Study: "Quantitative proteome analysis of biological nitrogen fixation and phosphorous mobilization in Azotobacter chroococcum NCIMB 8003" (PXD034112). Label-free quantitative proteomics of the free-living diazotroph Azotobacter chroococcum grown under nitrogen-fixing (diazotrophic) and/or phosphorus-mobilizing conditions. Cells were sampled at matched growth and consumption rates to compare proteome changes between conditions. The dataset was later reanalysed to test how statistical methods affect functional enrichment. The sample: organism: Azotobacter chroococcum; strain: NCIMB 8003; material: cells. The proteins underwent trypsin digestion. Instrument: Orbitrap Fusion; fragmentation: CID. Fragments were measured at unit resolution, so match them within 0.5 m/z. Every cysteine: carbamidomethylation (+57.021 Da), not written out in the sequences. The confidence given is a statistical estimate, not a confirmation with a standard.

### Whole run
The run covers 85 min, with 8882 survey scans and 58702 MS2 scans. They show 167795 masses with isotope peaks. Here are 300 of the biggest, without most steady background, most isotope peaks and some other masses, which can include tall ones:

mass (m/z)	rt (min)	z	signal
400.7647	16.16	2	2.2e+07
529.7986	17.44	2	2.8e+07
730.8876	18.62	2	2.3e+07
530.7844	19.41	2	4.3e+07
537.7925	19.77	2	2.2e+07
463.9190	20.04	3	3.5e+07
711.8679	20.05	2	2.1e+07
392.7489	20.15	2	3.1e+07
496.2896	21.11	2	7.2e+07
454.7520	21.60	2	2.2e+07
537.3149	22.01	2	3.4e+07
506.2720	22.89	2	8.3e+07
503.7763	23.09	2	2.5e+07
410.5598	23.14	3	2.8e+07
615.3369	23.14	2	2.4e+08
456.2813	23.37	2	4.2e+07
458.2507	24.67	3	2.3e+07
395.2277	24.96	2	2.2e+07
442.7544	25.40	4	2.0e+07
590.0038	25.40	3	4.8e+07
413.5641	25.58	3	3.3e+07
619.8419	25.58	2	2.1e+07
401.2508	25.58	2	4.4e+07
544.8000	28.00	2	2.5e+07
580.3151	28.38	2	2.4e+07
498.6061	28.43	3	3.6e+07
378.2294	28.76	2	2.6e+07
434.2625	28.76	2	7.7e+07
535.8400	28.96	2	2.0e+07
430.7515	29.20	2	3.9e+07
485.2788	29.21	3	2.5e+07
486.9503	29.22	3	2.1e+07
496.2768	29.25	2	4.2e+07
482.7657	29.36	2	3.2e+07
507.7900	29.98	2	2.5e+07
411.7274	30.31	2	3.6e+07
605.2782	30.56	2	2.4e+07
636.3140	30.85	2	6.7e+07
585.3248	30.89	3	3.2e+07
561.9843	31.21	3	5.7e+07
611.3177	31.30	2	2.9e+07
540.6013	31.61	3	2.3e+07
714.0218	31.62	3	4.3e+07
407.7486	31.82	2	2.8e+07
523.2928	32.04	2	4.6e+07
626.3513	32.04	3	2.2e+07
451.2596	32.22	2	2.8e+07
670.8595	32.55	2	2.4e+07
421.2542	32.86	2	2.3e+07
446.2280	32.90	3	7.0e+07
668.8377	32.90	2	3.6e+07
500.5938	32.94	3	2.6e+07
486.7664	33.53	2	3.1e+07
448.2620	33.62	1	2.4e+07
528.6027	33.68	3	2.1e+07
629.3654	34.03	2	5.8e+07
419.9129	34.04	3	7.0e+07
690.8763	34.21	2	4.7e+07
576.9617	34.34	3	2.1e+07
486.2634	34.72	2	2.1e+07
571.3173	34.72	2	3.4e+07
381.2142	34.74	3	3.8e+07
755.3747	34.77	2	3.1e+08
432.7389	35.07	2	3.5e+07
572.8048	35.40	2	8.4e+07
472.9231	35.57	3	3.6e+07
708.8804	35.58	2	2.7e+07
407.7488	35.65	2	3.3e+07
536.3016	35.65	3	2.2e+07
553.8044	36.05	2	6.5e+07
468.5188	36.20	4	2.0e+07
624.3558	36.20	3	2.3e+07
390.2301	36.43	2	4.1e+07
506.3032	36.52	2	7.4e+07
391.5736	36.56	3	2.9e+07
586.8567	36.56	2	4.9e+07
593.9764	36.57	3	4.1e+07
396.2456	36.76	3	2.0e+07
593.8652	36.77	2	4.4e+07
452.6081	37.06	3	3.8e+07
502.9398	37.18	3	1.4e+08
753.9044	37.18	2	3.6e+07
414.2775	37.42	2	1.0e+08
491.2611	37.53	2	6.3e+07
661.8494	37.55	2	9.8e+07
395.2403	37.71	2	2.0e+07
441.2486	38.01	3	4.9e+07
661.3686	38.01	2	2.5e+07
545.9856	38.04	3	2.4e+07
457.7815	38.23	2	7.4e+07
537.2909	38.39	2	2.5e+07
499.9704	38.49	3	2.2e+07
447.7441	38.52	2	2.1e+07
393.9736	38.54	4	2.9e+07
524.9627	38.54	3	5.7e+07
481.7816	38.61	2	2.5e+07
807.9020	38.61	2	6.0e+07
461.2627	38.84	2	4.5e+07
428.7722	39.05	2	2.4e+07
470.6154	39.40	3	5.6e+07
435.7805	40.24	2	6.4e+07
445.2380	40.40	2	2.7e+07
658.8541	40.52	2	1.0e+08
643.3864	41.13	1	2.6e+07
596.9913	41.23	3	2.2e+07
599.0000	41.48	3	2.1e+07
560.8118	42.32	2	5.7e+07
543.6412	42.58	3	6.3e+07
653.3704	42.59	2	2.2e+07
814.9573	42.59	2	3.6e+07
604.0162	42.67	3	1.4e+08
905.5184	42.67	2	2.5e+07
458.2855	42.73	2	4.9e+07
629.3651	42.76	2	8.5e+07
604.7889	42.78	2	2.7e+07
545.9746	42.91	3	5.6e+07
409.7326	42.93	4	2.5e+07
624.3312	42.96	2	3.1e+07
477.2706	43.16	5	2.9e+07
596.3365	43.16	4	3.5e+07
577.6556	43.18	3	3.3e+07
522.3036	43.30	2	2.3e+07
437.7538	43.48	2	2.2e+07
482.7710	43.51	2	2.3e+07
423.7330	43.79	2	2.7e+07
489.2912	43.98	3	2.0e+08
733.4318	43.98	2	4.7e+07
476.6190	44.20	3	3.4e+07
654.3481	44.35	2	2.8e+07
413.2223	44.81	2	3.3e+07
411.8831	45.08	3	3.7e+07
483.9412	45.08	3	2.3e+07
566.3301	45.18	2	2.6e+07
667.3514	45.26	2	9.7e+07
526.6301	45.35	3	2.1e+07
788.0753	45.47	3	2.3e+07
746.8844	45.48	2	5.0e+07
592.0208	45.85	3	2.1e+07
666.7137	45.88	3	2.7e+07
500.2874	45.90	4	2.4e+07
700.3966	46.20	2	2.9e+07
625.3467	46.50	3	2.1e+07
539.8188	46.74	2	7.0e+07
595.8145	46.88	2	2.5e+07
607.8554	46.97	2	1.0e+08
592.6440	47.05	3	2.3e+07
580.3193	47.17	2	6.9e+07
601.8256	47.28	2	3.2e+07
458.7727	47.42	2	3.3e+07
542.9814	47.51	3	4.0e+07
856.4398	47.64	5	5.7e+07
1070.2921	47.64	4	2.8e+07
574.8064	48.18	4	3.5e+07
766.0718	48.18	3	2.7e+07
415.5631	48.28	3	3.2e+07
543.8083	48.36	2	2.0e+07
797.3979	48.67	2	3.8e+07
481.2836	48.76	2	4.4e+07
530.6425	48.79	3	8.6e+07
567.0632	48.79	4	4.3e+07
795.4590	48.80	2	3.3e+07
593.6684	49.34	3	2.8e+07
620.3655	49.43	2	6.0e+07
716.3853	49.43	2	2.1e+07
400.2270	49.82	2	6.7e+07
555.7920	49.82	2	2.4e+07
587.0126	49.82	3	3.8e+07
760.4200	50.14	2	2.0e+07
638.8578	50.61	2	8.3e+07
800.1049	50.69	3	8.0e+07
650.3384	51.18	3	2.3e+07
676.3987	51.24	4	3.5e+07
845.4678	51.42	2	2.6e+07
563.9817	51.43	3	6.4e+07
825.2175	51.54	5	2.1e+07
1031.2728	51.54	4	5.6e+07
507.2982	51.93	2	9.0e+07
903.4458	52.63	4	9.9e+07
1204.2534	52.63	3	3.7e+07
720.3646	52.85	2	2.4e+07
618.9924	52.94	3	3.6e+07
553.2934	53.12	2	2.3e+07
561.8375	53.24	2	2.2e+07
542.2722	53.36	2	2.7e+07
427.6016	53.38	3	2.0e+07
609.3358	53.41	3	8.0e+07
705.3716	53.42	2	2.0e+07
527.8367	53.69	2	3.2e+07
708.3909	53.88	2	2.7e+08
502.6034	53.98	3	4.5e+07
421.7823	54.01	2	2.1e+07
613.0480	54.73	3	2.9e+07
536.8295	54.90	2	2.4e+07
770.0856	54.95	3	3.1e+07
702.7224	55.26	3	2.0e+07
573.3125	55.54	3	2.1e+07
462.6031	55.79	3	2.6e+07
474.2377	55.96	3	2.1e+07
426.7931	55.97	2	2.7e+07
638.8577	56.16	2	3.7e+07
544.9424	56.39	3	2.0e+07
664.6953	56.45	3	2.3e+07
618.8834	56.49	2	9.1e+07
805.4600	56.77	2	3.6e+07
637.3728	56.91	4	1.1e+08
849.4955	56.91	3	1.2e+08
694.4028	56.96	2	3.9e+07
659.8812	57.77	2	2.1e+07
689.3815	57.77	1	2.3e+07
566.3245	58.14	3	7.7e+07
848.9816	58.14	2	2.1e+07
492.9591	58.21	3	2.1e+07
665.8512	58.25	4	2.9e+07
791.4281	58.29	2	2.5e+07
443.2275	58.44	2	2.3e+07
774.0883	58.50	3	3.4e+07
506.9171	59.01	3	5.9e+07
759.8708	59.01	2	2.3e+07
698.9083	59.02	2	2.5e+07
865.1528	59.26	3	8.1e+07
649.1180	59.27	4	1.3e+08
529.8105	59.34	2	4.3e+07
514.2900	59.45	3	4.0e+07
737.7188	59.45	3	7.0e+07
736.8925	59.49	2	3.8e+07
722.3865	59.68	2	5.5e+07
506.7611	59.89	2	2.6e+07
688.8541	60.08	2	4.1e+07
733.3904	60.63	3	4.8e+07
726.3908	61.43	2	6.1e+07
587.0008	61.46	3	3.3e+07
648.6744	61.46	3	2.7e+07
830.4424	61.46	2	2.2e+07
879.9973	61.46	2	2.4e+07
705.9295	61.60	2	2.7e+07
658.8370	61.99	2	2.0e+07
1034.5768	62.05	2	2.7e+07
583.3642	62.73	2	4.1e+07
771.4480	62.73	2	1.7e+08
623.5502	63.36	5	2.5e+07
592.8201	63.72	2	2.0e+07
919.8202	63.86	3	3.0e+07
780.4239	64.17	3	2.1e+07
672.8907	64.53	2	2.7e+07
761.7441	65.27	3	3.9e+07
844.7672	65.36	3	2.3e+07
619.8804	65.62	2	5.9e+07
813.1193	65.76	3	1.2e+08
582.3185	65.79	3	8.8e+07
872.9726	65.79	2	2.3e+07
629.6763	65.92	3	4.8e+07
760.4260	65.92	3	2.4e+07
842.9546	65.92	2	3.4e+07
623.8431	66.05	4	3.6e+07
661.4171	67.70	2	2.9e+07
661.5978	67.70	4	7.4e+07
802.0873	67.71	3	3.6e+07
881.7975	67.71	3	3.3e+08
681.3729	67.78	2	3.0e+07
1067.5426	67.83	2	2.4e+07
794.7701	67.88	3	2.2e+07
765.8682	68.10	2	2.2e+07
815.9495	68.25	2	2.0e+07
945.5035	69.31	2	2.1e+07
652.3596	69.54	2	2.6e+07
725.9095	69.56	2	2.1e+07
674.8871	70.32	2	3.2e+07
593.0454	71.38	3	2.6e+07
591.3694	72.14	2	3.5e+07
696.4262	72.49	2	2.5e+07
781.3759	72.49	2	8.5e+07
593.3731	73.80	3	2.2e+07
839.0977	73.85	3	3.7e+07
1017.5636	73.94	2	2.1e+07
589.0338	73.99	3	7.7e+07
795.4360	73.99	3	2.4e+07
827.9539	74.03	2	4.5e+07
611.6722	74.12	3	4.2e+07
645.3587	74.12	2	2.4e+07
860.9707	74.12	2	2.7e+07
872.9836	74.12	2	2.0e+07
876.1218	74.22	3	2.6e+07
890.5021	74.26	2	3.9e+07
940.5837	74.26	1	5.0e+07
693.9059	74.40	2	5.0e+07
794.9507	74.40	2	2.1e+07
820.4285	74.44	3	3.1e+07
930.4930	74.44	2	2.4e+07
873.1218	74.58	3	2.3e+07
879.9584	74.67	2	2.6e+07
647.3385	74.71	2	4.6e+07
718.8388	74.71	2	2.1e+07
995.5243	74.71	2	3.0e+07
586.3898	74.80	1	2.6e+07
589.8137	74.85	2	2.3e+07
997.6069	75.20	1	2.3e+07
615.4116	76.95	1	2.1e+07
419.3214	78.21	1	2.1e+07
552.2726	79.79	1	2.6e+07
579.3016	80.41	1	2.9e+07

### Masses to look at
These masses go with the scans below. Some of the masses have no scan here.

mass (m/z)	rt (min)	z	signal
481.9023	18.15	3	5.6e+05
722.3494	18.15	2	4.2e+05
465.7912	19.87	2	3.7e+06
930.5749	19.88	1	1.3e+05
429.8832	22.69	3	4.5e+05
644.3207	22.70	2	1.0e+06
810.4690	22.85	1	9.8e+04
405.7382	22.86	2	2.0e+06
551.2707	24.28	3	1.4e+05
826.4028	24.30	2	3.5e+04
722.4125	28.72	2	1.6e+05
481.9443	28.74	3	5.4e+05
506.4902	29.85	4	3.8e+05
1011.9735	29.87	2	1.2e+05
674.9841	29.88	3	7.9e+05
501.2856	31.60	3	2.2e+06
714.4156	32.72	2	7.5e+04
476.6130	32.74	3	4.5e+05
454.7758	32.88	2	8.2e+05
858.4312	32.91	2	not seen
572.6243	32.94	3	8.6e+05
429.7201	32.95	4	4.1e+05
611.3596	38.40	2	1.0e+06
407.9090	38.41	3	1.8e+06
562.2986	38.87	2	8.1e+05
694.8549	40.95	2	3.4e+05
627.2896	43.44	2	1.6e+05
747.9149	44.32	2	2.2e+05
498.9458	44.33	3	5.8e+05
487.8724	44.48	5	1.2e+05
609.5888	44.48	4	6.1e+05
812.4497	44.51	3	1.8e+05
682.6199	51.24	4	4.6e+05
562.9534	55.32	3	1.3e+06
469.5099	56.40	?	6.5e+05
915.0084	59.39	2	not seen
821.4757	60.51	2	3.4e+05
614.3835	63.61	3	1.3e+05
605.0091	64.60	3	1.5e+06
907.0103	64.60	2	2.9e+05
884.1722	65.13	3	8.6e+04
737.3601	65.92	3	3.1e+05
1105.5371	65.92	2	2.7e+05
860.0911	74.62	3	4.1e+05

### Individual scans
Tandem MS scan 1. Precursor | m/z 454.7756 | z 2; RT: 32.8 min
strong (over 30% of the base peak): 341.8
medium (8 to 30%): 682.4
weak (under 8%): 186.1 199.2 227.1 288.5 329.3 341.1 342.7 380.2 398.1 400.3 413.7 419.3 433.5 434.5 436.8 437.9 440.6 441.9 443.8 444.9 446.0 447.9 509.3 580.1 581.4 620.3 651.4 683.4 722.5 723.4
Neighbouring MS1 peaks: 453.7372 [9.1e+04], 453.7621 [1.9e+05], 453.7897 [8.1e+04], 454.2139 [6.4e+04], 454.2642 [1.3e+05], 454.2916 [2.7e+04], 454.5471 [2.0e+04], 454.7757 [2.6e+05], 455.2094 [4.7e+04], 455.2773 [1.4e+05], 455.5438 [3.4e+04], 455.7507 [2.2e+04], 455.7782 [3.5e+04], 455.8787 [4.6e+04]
Call: LLPNAAPGR
Posterior probability: 98%
Ion assignments:
  199.2 a2
  227.1 b2
  341.8 y7^2+
  400.3 y4
  446.0 precursor-18^2+
  682.4 y7
  683.4 y7 13C

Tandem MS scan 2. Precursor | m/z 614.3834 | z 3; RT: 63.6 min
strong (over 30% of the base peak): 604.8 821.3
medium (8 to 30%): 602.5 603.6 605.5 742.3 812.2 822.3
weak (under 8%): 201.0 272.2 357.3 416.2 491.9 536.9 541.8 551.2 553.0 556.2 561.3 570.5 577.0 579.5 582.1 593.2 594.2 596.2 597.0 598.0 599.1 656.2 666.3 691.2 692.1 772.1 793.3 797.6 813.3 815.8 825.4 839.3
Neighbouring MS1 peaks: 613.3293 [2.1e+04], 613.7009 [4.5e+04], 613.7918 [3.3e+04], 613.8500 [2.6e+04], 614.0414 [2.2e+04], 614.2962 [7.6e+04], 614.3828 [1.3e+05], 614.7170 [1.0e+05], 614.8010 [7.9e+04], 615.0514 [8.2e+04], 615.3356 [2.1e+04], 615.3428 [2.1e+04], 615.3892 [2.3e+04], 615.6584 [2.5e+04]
Call: SLGTTAVDLASLLKPVKK
Posterior probability: 70%
Not ruled out: none of these [30%]
Ion assignments:
  201.0 b2
  742.3 y14^2+
  812.2 y16-18^2+
  821.3 y16^2+

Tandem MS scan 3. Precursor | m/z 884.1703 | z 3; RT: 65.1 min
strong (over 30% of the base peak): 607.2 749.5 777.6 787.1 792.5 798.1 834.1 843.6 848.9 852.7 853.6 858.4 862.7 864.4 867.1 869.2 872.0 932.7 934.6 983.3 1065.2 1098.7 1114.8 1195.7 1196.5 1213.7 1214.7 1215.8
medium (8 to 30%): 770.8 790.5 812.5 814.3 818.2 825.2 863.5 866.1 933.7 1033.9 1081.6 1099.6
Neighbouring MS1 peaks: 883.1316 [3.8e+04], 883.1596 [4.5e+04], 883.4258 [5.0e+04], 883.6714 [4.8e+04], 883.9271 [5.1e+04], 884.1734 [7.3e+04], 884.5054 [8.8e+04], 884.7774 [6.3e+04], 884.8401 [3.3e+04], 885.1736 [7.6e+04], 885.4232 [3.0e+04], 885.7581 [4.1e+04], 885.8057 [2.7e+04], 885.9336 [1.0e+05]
Call: FLYVYVNKAPNKPLAPLEAEFVK
Posterior probability: 90%
Ion assignments:
  607.2 y11^2+
  812.5 y15^2+
  932.7 y8
  983.3 y18^2+
  1081.6 b9-17
  1098.7 b9
  1099.6 b9 13C
  1195.7 b10 or y21^2+
  1213.7 y11
  1214.7 y11 13C

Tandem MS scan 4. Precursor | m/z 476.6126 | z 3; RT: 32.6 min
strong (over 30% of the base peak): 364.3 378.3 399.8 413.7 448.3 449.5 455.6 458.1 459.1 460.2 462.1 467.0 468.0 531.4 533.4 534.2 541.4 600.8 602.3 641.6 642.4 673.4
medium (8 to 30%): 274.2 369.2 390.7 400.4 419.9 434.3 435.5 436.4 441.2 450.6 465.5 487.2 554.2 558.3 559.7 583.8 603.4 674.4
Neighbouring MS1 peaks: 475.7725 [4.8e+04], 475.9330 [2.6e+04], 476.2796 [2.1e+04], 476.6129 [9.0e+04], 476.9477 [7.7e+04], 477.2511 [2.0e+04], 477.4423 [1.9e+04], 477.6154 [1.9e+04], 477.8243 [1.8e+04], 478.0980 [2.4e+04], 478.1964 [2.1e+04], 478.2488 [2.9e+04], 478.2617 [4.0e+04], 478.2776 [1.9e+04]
Call: MRKPELAAAIAEK
Posterior probability: 99%
Ion assignments:
  378.3 b6^2+
  413.7 b7^2+
  449.5 b8^2+
  531.4 y5
  541.4 b10^2+
  602.3 y6
  603.4 y6 13C
  641.6 b12^2+
  673.4 y7
  674.4 y7 13C

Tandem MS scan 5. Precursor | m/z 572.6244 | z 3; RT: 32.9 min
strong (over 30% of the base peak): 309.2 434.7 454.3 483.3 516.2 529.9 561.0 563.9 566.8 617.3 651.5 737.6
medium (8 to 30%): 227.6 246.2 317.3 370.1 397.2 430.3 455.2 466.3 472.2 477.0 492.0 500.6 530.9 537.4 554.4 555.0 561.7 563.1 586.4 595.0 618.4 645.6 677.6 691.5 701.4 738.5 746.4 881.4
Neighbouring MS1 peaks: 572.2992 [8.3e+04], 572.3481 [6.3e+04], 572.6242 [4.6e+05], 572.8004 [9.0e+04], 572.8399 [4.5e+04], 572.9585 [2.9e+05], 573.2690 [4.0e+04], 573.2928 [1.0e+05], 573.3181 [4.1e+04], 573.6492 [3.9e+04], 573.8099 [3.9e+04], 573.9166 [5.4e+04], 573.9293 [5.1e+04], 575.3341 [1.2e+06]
Call: ELGDLKENAEYHAAR
Posterior probability: 99%
Ion assignments:
  227.6 y4^2+
  246.2 y2
  309.2 y5^2+
  317.3 y3
  397.2 b4-18 or y10^3+
  434.7 y11^3+
  454.3 y4
  455.2 y4 13C
  466.3 y8^2+
  477.0 b9-18^2+
  529.9 y14^3+
  566.8 precursor-18^3+
  595.0 y10^2+
  617.3 y5
  618.4 y5 13C
  651.5 y11^2+
  691.5 b12-18^2+
  737.6 y13^2+
  746.4 y6

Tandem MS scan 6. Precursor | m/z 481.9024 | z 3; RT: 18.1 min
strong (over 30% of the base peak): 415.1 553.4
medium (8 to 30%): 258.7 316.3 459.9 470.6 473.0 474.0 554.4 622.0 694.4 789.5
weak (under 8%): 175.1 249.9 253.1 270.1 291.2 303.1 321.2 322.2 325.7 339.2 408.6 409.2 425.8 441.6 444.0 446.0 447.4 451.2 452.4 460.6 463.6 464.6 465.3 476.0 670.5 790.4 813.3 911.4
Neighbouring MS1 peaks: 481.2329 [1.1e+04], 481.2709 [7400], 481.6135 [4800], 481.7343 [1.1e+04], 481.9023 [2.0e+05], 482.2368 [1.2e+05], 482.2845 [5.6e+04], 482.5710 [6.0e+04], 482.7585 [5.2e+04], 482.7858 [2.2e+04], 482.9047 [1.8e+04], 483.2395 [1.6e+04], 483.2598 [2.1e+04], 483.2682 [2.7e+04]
Call: NSHPVYDDQGRR
Posterior probability: 90%
Ion assignments:
  175.1 y1
  258.7 y4^2+
  316.3 y5^2+
  321.2 b3-18
  339.2 b3
  415.1 y10^3+
  464.6 b8^2+
  476.0 precursor-18^3+
  553.4 y9^2+
  622.0 y10^2+
  813.3 b7
  911.4 b8-17

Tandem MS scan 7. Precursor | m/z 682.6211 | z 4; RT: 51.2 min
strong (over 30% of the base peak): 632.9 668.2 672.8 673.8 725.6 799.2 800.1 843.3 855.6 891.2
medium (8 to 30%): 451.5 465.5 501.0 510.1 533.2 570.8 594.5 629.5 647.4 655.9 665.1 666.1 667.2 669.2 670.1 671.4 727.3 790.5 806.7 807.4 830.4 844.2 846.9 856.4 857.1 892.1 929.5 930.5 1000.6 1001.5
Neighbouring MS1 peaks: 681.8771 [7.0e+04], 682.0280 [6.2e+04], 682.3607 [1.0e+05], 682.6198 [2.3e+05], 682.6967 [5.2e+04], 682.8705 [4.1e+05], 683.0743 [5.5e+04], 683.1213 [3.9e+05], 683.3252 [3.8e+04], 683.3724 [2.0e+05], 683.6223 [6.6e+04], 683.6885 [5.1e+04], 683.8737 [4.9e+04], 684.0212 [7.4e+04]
Call: EAPLHVSNVAIFNAETNKADRVGFK
Posterior probability: 90%
Ion assignments:
  510.1 b10^2+
  533.2 y14^3+
  594.5 y16^3+
  632.9 y11^2+
  647.4 b6
  668.2 y12^2+
  725.6 y13^2+
  799.2 y14^2+
  830.4 b8-18
  843.3 y23^3+
  855.6 y15^2+
  891.2 y16^2+
  929.5 b9-18
  930.5 b9-18 13C
  1000.6 b10-18
  1001.5 b10-18 13C

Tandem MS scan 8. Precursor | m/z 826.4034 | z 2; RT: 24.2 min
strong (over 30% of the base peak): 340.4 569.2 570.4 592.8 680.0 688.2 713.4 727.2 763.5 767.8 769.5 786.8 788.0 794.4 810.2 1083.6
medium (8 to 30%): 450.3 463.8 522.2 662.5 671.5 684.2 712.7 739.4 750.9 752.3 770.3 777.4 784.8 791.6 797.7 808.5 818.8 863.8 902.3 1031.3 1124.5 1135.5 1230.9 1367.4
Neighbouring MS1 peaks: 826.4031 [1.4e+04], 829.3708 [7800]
Call: KRHGEAAFADYCAR
Posterior probability: 99%
Ion assignments:
  569.2 y4
  662.5 b6-17
  684.2 y5
  739.4 b13^2+
  902.3 y7
  1083.6 b10
  1367.4 y12

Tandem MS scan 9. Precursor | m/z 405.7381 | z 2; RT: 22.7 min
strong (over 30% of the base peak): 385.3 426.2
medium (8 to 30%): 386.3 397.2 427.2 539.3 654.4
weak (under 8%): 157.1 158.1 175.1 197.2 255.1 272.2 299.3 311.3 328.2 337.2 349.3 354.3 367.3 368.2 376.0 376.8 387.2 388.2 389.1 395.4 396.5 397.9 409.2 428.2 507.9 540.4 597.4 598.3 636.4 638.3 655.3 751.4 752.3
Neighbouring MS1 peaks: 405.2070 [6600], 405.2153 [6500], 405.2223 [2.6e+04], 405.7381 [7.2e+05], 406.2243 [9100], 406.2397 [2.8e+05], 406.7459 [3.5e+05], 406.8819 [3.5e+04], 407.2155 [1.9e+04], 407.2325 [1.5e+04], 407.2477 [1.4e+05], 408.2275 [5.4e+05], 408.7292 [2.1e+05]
Call: RGPDLPR
Posterior probability: 99%
Ion assignments:
  157.1 y1-18
  175.1 y1
  255.1 y2-17
  272.2 y2
  367.3 y3-18
  385.3 y3
  386.3 y3 13C
  426.2 b4
  427.2 b4 13C
  539.3 b5
  540.4 b5 13C
  654.4 y6
  655.3 y6 13C

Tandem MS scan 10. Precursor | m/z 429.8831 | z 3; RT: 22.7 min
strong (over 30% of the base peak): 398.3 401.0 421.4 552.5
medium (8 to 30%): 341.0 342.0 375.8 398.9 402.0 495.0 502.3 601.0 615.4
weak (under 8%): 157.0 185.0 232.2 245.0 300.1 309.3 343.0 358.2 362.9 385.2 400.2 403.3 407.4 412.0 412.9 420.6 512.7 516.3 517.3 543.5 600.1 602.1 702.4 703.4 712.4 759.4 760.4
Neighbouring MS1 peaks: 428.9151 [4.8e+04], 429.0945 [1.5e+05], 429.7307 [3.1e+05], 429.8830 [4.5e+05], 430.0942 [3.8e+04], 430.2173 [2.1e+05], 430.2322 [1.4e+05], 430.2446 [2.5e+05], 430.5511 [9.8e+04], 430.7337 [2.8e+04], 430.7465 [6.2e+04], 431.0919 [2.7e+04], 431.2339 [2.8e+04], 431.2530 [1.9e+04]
Call: SPDELEADKQR
Posterior probability: 90%
Ion assignments:
  185.0 b2
  300.1 b3
  309.3 y5^2+
  401.0 y10^3+
  421.4 y7-18^2+
  495.0 y8^2+
  552.5 y9^2+
  601.0 y10^2+

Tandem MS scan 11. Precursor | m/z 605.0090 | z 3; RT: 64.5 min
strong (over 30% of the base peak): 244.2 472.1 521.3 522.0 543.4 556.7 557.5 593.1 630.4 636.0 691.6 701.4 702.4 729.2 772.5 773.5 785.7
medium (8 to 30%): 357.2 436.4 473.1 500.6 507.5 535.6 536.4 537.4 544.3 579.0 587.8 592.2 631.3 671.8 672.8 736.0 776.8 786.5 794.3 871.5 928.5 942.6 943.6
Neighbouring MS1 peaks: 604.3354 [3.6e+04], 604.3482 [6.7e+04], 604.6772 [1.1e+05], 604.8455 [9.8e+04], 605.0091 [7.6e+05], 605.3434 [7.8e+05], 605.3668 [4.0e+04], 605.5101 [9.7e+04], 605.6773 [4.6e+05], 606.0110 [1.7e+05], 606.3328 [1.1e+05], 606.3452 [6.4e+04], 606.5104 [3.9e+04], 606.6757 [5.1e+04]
Call: MNKAELIAAVAASADLPK
Posterior probability: 99%
Ion assignments:
  244.2 y2
  357.2 y3 or b3-17
  436.4 y9^2+ or b8^2+
  472.1 y10^2+ or b9^2+
  507.5 y11^2+
  521.3 b10^2+
  543.4 y5
  544.3 y5 13C
  556.7 b11^2+
  592.2 b12^2+
  630.4 y6
  631.3 y6 13C
  636.0 b13^2+
  671.8 b14^2+
  701.4 y7
  702.4 y7 13C
  729.2 b15^2+
  772.5 y8
  785.7 b16^2+
  871.5 y9 or b8
  942.6 y10 or b9

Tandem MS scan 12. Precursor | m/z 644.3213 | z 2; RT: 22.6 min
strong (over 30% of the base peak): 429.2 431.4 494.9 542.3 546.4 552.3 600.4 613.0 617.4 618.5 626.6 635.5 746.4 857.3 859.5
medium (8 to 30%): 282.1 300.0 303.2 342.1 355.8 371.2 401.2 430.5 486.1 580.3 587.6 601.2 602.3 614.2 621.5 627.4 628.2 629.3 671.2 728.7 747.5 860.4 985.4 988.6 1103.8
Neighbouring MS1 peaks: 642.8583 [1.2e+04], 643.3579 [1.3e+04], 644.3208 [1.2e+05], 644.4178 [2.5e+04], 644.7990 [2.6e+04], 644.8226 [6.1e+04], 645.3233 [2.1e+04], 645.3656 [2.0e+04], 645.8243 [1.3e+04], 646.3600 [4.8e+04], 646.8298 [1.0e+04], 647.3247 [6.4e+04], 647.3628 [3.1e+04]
The same neutral mass as scan 10, in a different charge state and at about the same time. The peaks in common include scan 10's b3, y8^2+ and y9^2+.
Call: SPDELEADKQR
Posterior probability: 99%
Ion assignments:
  282.1 b3-18
  300.0 b3
  303.2 y2
  401.2 a4
  429.2 b4
  430.5 y7^2+
  431.4 y3
  494.9 y8^2+
  542.3 b5
  546.4 y4
  552.3 y9^2+
  617.4 y5
  618.5 y5 13C
  635.5 precursor-18^2+
  671.2 b6
  746.4 y6
  747.5 y6 13C
  857.3 b8
  859.5 y7
  860.4 y7 13C
  985.4 b9
  988.6 y8

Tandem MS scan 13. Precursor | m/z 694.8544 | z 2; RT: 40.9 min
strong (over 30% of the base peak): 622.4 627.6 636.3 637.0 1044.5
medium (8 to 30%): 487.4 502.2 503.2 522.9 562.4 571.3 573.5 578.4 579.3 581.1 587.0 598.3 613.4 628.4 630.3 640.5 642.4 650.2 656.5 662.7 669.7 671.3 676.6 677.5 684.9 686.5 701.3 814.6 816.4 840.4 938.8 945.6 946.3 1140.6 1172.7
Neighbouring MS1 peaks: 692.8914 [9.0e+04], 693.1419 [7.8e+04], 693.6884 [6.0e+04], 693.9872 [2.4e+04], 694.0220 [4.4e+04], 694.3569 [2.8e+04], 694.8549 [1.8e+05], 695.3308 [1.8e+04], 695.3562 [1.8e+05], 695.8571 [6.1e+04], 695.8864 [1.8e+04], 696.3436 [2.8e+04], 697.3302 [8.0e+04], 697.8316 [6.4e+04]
Call: GQKGMQADEVQVV
Posterior probability: 99%
Ion assignments:
  502.2 b5
  522.9 b10^2+
  573.5 y5
  587.0 b11^2+
  613.4 b6-17
  630.3 b6
  636.3 b12^2+
  701.3 b7
  816.4 b8
  945.6 b9
  1044.5 b10
  1172.7 b11

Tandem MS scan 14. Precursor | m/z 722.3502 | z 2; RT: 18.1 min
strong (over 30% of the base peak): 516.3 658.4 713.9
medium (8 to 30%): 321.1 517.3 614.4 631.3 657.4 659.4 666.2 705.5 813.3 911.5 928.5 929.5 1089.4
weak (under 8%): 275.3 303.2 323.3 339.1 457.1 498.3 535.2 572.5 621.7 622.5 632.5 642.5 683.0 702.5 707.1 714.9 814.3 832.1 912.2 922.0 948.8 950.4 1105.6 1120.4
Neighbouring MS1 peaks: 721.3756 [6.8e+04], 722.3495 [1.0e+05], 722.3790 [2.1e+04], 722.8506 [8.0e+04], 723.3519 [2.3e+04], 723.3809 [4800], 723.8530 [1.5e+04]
The same neutral mass as scan 6, at another charge and at about the same time. The peaks in common include that scan's b3, b7 and y10^2+.
Call: NSHPVYDDQGRR
Posterior probability: 90%
Ion assignments:
  321.1 b3-18
  339.1 b3
  498.3 y4-18
  516.3 y4
  535.2 b5
  614.4 y5-17
  621.7 y10^2+
  631.3 y5
  632.5 y5 13C
  813.3 b7
  814.3 b7 13C
  911.5 b8-17
  928.5 b8
  929.5 b8 13C
  1105.6 y9

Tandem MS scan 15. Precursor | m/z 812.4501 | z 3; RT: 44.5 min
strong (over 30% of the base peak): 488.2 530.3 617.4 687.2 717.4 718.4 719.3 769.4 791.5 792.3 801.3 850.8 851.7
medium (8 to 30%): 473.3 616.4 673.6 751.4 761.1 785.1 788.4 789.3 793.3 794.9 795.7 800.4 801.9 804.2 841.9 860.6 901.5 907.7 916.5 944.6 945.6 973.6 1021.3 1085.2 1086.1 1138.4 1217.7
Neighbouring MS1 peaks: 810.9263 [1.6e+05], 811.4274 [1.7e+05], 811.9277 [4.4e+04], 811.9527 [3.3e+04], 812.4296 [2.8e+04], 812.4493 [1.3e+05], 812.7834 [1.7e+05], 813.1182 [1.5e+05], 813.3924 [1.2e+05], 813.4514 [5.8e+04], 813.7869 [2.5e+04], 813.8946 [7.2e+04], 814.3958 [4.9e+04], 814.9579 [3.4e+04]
Call: EHKNLLGGLQKGDEVVTSGGIAGR
Posterior probability: 99%
Ion assignments:
  473.3 y5
  530.3 y6
  617.4 y7
  673.6 y14^2+
  717.4 b6-18
  718.4 y8
  751.4 b14-18^2+
  785.1 y16-18^2+
  792.3 b7
  793.3 b7 13C
  800.4 y9-17
  841.9 y18-18^2+
  850.8 y18^2+ or b16-18^2+
  907.7 y19^2+
  916.5 y10
  944.6 b18-18^2+ or b9-18
  1021.3 y21^2+
  1085.2 y22^2+
  1217.7 y13

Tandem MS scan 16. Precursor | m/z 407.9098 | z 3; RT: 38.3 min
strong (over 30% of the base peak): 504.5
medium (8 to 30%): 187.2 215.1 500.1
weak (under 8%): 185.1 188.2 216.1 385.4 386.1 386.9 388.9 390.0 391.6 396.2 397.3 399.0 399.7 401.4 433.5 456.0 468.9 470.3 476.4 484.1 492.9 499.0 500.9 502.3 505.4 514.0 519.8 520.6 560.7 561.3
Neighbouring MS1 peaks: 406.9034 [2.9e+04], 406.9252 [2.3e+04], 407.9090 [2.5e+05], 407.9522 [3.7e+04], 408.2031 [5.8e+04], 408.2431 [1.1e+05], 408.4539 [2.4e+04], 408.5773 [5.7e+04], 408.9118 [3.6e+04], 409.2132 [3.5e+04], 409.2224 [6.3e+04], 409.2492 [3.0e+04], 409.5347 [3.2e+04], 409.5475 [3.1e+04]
Call: TLAASGIASFRK
Posterior probability: 95%
Ion assignments:
  187.2 a2
  215.1 b2
  390.0 y7^2+
  468.9 y9^2+
  504.5 y10^2+
  560.7 y11^2+

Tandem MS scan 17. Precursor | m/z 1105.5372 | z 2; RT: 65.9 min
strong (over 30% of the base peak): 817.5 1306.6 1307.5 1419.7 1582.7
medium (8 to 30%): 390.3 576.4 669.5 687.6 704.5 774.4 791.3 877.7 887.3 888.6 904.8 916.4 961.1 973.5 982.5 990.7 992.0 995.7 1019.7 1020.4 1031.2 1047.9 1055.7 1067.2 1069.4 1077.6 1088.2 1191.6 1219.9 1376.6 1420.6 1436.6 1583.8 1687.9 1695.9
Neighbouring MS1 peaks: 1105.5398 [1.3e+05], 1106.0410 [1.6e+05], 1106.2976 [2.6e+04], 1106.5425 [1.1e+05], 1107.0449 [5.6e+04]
Call: LGENTLYIDCDVIQADGGTR
Posterior probability: 99%
Ion assignments:
  390.3 y4
  576.4 y6
  704.5 y7
  774.4 b7-17
  817.5 y8
  1019.7 b9
  1191.6 y11
  1306.6 y12
  1307.5 y12 13C
  1419.7 y13
  1420.6 y13 13C
  1582.7 y14
  1583.8 y14 13C
  1687.9 b15-18
  1695.9 y15

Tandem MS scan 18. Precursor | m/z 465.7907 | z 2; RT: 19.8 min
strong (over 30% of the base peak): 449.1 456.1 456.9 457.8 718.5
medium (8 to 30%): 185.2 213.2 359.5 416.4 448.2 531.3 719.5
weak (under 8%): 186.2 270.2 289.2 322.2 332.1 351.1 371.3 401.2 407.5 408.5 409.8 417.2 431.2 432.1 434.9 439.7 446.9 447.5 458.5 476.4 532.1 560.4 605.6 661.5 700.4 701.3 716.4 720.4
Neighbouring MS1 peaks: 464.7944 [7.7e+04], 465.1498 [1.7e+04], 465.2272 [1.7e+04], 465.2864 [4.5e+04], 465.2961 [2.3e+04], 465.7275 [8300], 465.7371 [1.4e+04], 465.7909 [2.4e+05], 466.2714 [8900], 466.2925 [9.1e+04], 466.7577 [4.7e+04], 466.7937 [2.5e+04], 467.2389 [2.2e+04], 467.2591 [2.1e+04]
Call: VIGTEVKGK
Posterior probability: 99%
Ion assignments:
  185.2 a2
  213.2 b2
  371.3 b4
  416.4 y8^2+
  456.9 precursor-18^2+
  560.4 y5
  661.5 y6
  700.4 y7-18
  701.3 y7-18 13C
  718.5 y7
  719.5 y7 13C

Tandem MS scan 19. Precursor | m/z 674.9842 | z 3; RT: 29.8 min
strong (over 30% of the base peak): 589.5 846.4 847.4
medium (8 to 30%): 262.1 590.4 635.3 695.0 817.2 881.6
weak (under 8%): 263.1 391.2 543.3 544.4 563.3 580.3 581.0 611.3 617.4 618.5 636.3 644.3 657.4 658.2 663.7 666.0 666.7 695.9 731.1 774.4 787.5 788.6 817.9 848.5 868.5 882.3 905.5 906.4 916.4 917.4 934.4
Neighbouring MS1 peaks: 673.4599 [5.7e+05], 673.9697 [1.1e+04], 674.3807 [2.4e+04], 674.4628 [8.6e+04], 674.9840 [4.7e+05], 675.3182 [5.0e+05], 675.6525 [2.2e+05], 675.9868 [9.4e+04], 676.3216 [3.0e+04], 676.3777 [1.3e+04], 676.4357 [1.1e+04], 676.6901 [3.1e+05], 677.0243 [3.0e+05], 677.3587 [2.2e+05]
Call: GRGYEPADARLSDEDESR
Posterior probability: 90%
Ion assignments:
  262.1 y2
  391.2 y3
  563.3 b5
  580.3 y10-18^2+
  589.5 y10^2+
  635.3 y5
  636.3 y5 13C
  695.0 b13^2+
  731.1 y13^2+
  817.2 b15^2+
  846.4 b8
  881.6 b16^2+
  905.5 y16^2+
  917.4 b9

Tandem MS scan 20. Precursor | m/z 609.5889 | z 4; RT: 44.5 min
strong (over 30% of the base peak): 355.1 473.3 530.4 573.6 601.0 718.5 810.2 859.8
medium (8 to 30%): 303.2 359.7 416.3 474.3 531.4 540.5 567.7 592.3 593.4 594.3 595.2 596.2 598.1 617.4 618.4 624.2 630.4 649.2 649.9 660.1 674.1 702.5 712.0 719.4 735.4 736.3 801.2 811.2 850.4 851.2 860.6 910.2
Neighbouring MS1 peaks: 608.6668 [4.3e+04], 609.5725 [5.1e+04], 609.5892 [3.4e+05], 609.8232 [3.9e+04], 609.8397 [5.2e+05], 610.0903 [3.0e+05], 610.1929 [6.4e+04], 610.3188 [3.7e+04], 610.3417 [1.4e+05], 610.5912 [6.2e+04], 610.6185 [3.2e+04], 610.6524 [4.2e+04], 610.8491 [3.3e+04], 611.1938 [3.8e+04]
Same neutral mass as scan 15, in a different charge state and at about the same time. Shared peaks include scan 15's y5, y6, y7 and y8.
Call: EHKNLLGGLQKGDEVVTSGGIAGR
Posterior probability: 90%
Ion assignments:
  303.2 y3
  416.3 y4
  473.3 y5
  474.3 y5 13C
  530.4 y6
  531.4 y6 13C
  573.6 b16^3+
  617.4 y7
  618.4 y7 13C
  718.5 y8
  719.4 y8 13C
  735.4 b6
  810.2 b15^2+
  851.2 y18^2+
  859.8 b16^2+
  910.2 b17^2+

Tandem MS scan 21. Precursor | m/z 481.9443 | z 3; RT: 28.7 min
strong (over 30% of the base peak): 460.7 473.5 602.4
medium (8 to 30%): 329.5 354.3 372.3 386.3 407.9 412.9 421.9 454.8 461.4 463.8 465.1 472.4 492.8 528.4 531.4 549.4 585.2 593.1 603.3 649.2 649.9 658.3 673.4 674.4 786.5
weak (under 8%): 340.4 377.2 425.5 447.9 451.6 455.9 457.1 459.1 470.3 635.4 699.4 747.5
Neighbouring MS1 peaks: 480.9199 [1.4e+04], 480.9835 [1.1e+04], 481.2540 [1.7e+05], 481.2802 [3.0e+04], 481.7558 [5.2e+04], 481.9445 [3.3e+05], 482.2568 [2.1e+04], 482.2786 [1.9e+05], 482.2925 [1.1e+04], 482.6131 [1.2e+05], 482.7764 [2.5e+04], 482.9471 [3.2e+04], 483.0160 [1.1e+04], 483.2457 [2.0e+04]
Against scan 4, this peptide measures about 16.00 Da heavier. Recurring here: that scan's y5, y6 and y7. Moved by the same mass, divided by the ion's charge: that scan's b6^2+ to 386.3, b7^2+ to 421.9, b10^2+ to 549.4.
Call: M(+15.99)RKPELAAAIAEK
Posterior probability: 99%
Ion assignments:
  386.3 b6^2+
  412.9 b7-18^2+
  421.9 b7^2+
  492.8 b9^2+
  531.4 y5
  549.4 b10^2+
  585.2 b11^2+
  602.4 y6
  603.3 y6 13C
  649.2 y12^2+ or b12^2+
  658.3 b5
  673.4 y7
  674.4 y7 13C
  786.5 y8

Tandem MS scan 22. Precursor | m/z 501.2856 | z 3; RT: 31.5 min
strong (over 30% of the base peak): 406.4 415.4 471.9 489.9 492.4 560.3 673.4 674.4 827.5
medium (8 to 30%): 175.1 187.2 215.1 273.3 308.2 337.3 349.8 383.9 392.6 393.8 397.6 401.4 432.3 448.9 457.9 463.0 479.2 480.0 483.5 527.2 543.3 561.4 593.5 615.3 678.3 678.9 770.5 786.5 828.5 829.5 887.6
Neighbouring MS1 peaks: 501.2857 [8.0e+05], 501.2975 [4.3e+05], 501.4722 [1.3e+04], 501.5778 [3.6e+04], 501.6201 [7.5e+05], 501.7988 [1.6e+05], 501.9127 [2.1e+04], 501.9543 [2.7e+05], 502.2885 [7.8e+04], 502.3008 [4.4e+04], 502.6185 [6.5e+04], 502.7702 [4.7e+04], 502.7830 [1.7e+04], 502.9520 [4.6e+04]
Call: KKNEDTLLQDAVK
Posterior probability: 99%
Ion assignments:
  308.2 b5^2+
  337.3 y6^2+
  349.8 b6-18^2+
  393.8 y7^2+
  406.4 b7-18^2+
  415.4 b7^2+
  432.3 y4
  463.0 b8-18^2+
  471.9 b8^2+
  543.3 y5-17
  560.3 y5
  561.4 y5 13C
  593.5 b10^2+
  615.3 b5
  673.4 y6
  674.4 y6 13C
  678.3 b12^2+ or y12-18^2+
  786.5 y7
  829.5 b7
  887.6 y8

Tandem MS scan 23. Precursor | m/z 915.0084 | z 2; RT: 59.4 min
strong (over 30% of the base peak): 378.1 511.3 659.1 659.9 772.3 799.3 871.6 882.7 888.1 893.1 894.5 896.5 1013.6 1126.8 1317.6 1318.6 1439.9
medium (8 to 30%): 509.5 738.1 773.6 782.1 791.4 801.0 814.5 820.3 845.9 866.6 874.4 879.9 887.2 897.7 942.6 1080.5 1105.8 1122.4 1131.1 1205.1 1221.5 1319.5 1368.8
Call: M(+15.99)NKAELIAAVAASADLPK
Posterior probability: 90%
Ion assignments:
  772.3 y8
  871.6 y9
  942.6 y10
  1013.6 y11
  1126.8 y12
  1368.8 y14
  1439.9 y15

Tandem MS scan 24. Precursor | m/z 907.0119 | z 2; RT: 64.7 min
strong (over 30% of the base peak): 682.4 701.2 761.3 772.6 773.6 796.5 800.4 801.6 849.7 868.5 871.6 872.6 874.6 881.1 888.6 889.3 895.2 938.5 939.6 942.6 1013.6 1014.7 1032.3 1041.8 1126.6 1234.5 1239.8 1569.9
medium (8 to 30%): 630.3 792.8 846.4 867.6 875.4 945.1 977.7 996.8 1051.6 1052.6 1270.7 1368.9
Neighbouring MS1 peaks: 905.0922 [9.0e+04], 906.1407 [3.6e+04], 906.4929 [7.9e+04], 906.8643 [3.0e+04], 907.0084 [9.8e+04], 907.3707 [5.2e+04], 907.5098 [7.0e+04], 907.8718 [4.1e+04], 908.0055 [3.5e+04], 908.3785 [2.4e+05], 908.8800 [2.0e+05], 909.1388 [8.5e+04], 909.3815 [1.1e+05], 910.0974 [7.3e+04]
Compared with scan 23, this peptide measures about 15.99 Da lighter. Shared peaks include that scan's y8, y9, y10, y11, y12 and y14.
Call: MNKAELIAAVAASADLPK
Posterior probability: 99%
Ion assignments:
  630.3 y6
  772.6 y8
  773.6 y8 13C
  800.4 b7
  871.6 y9
  872.6 y9 13C
  942.6 y10
  1013.6 y11
  1014.7 y11 13C
  1126.6 y12
  1239.8 y13
  1270.7 b13
  1368.9 y14
  1569.9 b16

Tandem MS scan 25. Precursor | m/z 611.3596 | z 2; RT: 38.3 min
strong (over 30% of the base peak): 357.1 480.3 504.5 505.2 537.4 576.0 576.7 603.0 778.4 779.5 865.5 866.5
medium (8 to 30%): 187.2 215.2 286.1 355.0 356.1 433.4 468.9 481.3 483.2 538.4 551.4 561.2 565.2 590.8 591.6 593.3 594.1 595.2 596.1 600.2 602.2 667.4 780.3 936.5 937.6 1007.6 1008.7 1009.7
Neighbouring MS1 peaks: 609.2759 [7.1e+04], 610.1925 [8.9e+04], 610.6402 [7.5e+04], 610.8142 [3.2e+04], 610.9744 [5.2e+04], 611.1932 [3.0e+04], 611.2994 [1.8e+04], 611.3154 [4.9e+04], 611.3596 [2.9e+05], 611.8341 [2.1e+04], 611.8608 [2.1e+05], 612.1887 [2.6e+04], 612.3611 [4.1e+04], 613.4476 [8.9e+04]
Same neutral mass as scan 16, in a different charge state and at about the same time. Recurring here: that scan's b2, y9^2+ and y10^2+.
Call: TLAASGIASFRK
Posterior probability: 99%
Ion assignments:
  187.2 a2
  215.2 b2
  286.1 b3
  357.1 b4
  433.4 y8^2+ or y3-17
  468.9 y9^2+
  483.2 b6-18
  504.5 y10^2+
  537.4 y4
  602.2 precursor-18^2+
  667.4 b8-18
  778.4 y7
  865.5 y8
  866.5 y8 13C
  936.5 y9
  1007.6 y10

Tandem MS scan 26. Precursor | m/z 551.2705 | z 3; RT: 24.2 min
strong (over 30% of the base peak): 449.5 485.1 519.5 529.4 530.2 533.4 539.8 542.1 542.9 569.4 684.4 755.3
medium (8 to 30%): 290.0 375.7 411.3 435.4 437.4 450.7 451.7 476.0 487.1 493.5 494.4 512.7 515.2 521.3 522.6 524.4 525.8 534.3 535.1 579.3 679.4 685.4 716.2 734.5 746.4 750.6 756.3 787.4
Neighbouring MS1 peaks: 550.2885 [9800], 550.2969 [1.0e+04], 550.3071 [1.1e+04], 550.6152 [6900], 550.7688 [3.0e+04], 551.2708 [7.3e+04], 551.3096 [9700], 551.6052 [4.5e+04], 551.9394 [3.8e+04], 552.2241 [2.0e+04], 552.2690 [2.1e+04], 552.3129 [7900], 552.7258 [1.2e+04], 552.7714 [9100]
Call: KRHGEAAFADYCAR
Posterior probability: 90%
Ion assignments:
  375.7 b7^2+
  449.5 b8^2+
  451.7 y7^2+
  476.0 b9-18^2+
  485.1 b9^2+
  542.1 b10^2+
  569.4 y4
  679.4 b6
  684.4 y5
  685.4 y5 13C
  750.6 b7
  755.3 y6
  756.3 y6 13C

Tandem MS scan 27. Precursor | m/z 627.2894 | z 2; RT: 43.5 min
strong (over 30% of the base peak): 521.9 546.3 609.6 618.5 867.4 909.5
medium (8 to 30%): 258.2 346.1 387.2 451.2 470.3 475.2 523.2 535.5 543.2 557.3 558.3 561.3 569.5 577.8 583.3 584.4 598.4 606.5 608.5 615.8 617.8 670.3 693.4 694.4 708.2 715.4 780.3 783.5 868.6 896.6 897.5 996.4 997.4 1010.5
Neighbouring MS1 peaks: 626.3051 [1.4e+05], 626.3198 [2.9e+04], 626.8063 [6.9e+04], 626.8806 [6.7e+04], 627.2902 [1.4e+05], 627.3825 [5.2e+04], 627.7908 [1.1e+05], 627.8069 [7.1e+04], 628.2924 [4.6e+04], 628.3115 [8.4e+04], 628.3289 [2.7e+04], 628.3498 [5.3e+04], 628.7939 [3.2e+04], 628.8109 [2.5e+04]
Call: AWESSFAENGR
Posterior probability: 99%
Ion assignments:
  258.2 b2
  346.1 y3
  387.2 b3
  475.2 y4
  543.2 b5-18
  546.3 y5
  561.3 b5
  618.5 precursor-18^2+
  693.4 y6
  694.4 y6 13C
  780.3 y7
  867.4 y8
  996.4 y9
  997.4 y9 13C

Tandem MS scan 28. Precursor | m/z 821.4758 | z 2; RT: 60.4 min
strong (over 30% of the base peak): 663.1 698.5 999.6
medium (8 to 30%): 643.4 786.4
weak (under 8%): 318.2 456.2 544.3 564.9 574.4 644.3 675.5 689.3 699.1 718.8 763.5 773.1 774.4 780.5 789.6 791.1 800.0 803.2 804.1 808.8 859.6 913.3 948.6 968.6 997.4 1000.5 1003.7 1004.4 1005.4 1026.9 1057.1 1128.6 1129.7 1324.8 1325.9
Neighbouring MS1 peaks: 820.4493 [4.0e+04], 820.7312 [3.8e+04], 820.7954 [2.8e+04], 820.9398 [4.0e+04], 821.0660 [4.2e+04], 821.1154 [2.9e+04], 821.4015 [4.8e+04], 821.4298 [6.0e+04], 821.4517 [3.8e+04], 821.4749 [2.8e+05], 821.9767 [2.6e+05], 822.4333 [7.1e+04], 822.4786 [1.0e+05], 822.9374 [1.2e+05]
Call: VFAPVEPQVTSIVQK
Posterior probability: 99%
Ion assignments:
  318.2 b3
  564.9 y10^2+
  574.4 y5
  643.4 b6
  644.3 b6 13C
  663.1 y12^2+
  675.5 y6
  698.5 y13^2+
  774.4 y7
  999.6 y9
  1000.5 y9 13C
  1128.6 y10
  1129.7 y10 13C
  1324.8 y12
  1325.9 y12 13C

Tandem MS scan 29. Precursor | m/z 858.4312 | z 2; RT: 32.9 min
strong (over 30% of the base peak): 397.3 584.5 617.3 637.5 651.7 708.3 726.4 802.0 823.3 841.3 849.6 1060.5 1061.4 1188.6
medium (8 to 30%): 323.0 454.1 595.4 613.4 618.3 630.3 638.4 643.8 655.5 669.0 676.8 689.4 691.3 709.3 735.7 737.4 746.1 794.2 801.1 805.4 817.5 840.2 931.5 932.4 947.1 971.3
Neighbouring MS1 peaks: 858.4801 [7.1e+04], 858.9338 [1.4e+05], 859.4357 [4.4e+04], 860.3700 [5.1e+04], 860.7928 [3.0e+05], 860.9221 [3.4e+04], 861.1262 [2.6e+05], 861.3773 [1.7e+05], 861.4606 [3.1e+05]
Same neutral mass as scan 5, in a different charge state and at about the same time. Recurring here: scan 5's y4, y5, y11^2+ and y13^2+.
Call: ELGDLKENAEYHAAR
Posterior probability: 99%
Ion assignments:
  454.1 y4
  617.3 y5
  618.3 y5 13C
  651.7 y11^2+
  737.4 y13^2+
  794.2 y14^2+
  817.5 y7
  849.6 precursor-18^2+
  931.5 y8
  1060.5 y9
  1061.4 y9 13C
  1188.6 y10

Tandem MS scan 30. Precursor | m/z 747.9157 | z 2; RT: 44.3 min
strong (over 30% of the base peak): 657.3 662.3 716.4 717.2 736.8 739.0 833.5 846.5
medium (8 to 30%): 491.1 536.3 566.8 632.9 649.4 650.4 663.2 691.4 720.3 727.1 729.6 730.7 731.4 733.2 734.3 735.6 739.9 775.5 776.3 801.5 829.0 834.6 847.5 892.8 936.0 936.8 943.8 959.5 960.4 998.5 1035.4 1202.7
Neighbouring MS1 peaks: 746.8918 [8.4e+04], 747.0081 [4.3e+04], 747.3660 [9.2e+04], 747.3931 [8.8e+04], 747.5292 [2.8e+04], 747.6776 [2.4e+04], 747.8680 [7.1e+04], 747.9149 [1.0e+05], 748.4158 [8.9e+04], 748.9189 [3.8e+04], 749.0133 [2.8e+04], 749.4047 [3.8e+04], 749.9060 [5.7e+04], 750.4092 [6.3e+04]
Call: HGVELIAIGNGTASR
Posterior probability: 85%
Not ruled out: none of these [15%]
Ion assignments:
  491.1 y5
  536.3 b5
  649.4 b6
  662.3 y7
  663.2 y7 13C
  720.3 b7
  739.0 precursor-18^2+
  775.5 y8
  776.3 y8 13C
  833.5 b8
  834.6 b8 13C
  846.5 y9
  847.5 y9 13C
  959.5 y10

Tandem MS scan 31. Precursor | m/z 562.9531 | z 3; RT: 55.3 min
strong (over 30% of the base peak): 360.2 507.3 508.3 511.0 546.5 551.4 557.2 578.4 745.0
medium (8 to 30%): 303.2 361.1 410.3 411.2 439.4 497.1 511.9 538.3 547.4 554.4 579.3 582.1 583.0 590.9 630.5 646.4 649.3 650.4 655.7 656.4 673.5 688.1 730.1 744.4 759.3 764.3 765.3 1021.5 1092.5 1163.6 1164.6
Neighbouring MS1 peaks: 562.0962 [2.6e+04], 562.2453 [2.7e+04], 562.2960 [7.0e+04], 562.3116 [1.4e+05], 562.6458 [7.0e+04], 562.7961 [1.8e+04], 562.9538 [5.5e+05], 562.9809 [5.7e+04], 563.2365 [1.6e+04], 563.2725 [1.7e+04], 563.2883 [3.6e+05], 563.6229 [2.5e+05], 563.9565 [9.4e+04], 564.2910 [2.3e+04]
Call: QALDKYGFDAAFGGAR
Posterior probability: 99%
Ion assignments:
  303.2 y3
  360.2 y4
  361.1 y4 13C
  410.3 b4-18
  507.3 y5
  508.3 y5 13C
  511.0 b9-18^2+
  538.3 b5-18
  546.5 b10-18^2+
  557.2 precursor-18^3+
  578.4 y6
  579.3 y6 13C
  590.9 b11^2+
  630.5 y12^2+
  649.3 y7
  688.1 y13^2+
  744.4 y14^2+
  764.3 y8
  1021.5 b9-17
  1092.5 b10-17

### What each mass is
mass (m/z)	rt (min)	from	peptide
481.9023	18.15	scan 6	NSHPVYDDQGRR
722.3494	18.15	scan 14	NSHPVYDDQGRR
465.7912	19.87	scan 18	VIGTEVKGK
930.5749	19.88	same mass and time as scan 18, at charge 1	VIGTEVKGK
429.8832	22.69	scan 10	SPDELEADKQR
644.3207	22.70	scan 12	SPDELEADKQR
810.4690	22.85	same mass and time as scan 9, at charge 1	RGPDLPR
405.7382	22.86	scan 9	RGPDLPR
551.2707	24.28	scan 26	KRHGEAAFADYCAR
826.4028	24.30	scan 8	KRHGEAAFADYCAR
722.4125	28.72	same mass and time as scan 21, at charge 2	M(+15.99)RKPELAAAIAEK
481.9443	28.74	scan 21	M(+15.99)RKPELAAAIAEK
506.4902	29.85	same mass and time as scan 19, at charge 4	GRGYEPADARLSDEDESR
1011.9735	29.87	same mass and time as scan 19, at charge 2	GRGYEPADARLSDEDESR
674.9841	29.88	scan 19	GRGYEPADARLSDEDESR
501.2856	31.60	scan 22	KKNEDTLLQDAVK
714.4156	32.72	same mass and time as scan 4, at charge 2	MRKPELAAAIAEK
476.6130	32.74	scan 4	MRKPELAAAIAEK
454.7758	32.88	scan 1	LLPNAAPGR
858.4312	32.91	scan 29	ELGDLKENAEYHAAR
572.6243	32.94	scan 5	ELGDLKENAEYHAAR
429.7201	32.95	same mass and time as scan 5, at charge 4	ELGDLKENAEYHAAR
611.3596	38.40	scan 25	TLAASGIASFRK
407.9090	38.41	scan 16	TLAASGIASFRK
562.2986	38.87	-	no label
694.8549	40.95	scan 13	GQKGMQADEVQVV
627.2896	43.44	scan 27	AWESSFAENGR
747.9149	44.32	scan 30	HGVELIAIGNGTASR
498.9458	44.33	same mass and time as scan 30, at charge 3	HGVELIAIGNGTASR
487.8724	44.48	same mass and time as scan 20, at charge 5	EHKNLLGGLQKGDEVVTSGGIAGR
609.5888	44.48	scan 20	EHKNLLGGLQKGDEVVTSGGIAGR
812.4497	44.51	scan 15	EHKNLLGGLQKGDEVVTSGGIAGR
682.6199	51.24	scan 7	EAPLHVSNVAIFNAETNKADRVGFK
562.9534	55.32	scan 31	QALDKYGFDAAFGGAR
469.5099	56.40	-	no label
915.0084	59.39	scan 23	M(+15.99)NKAELIAAVAASADLPK
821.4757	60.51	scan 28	VFAPVEPQVTSIVQK
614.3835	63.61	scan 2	SLGTTAVDLASLLKPVKK (uncertain)
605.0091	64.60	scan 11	MNKAELIAAVAASADLPK
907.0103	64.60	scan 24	MNKAELIAAVAASADLPK
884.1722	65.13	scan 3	FLYVYVNKAPNKPLAPLEAEFVK
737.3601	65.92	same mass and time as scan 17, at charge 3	LGENTLYIDCDVIQADGGTR
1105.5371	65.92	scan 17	LGENTLYIDCDVIQADGGTR
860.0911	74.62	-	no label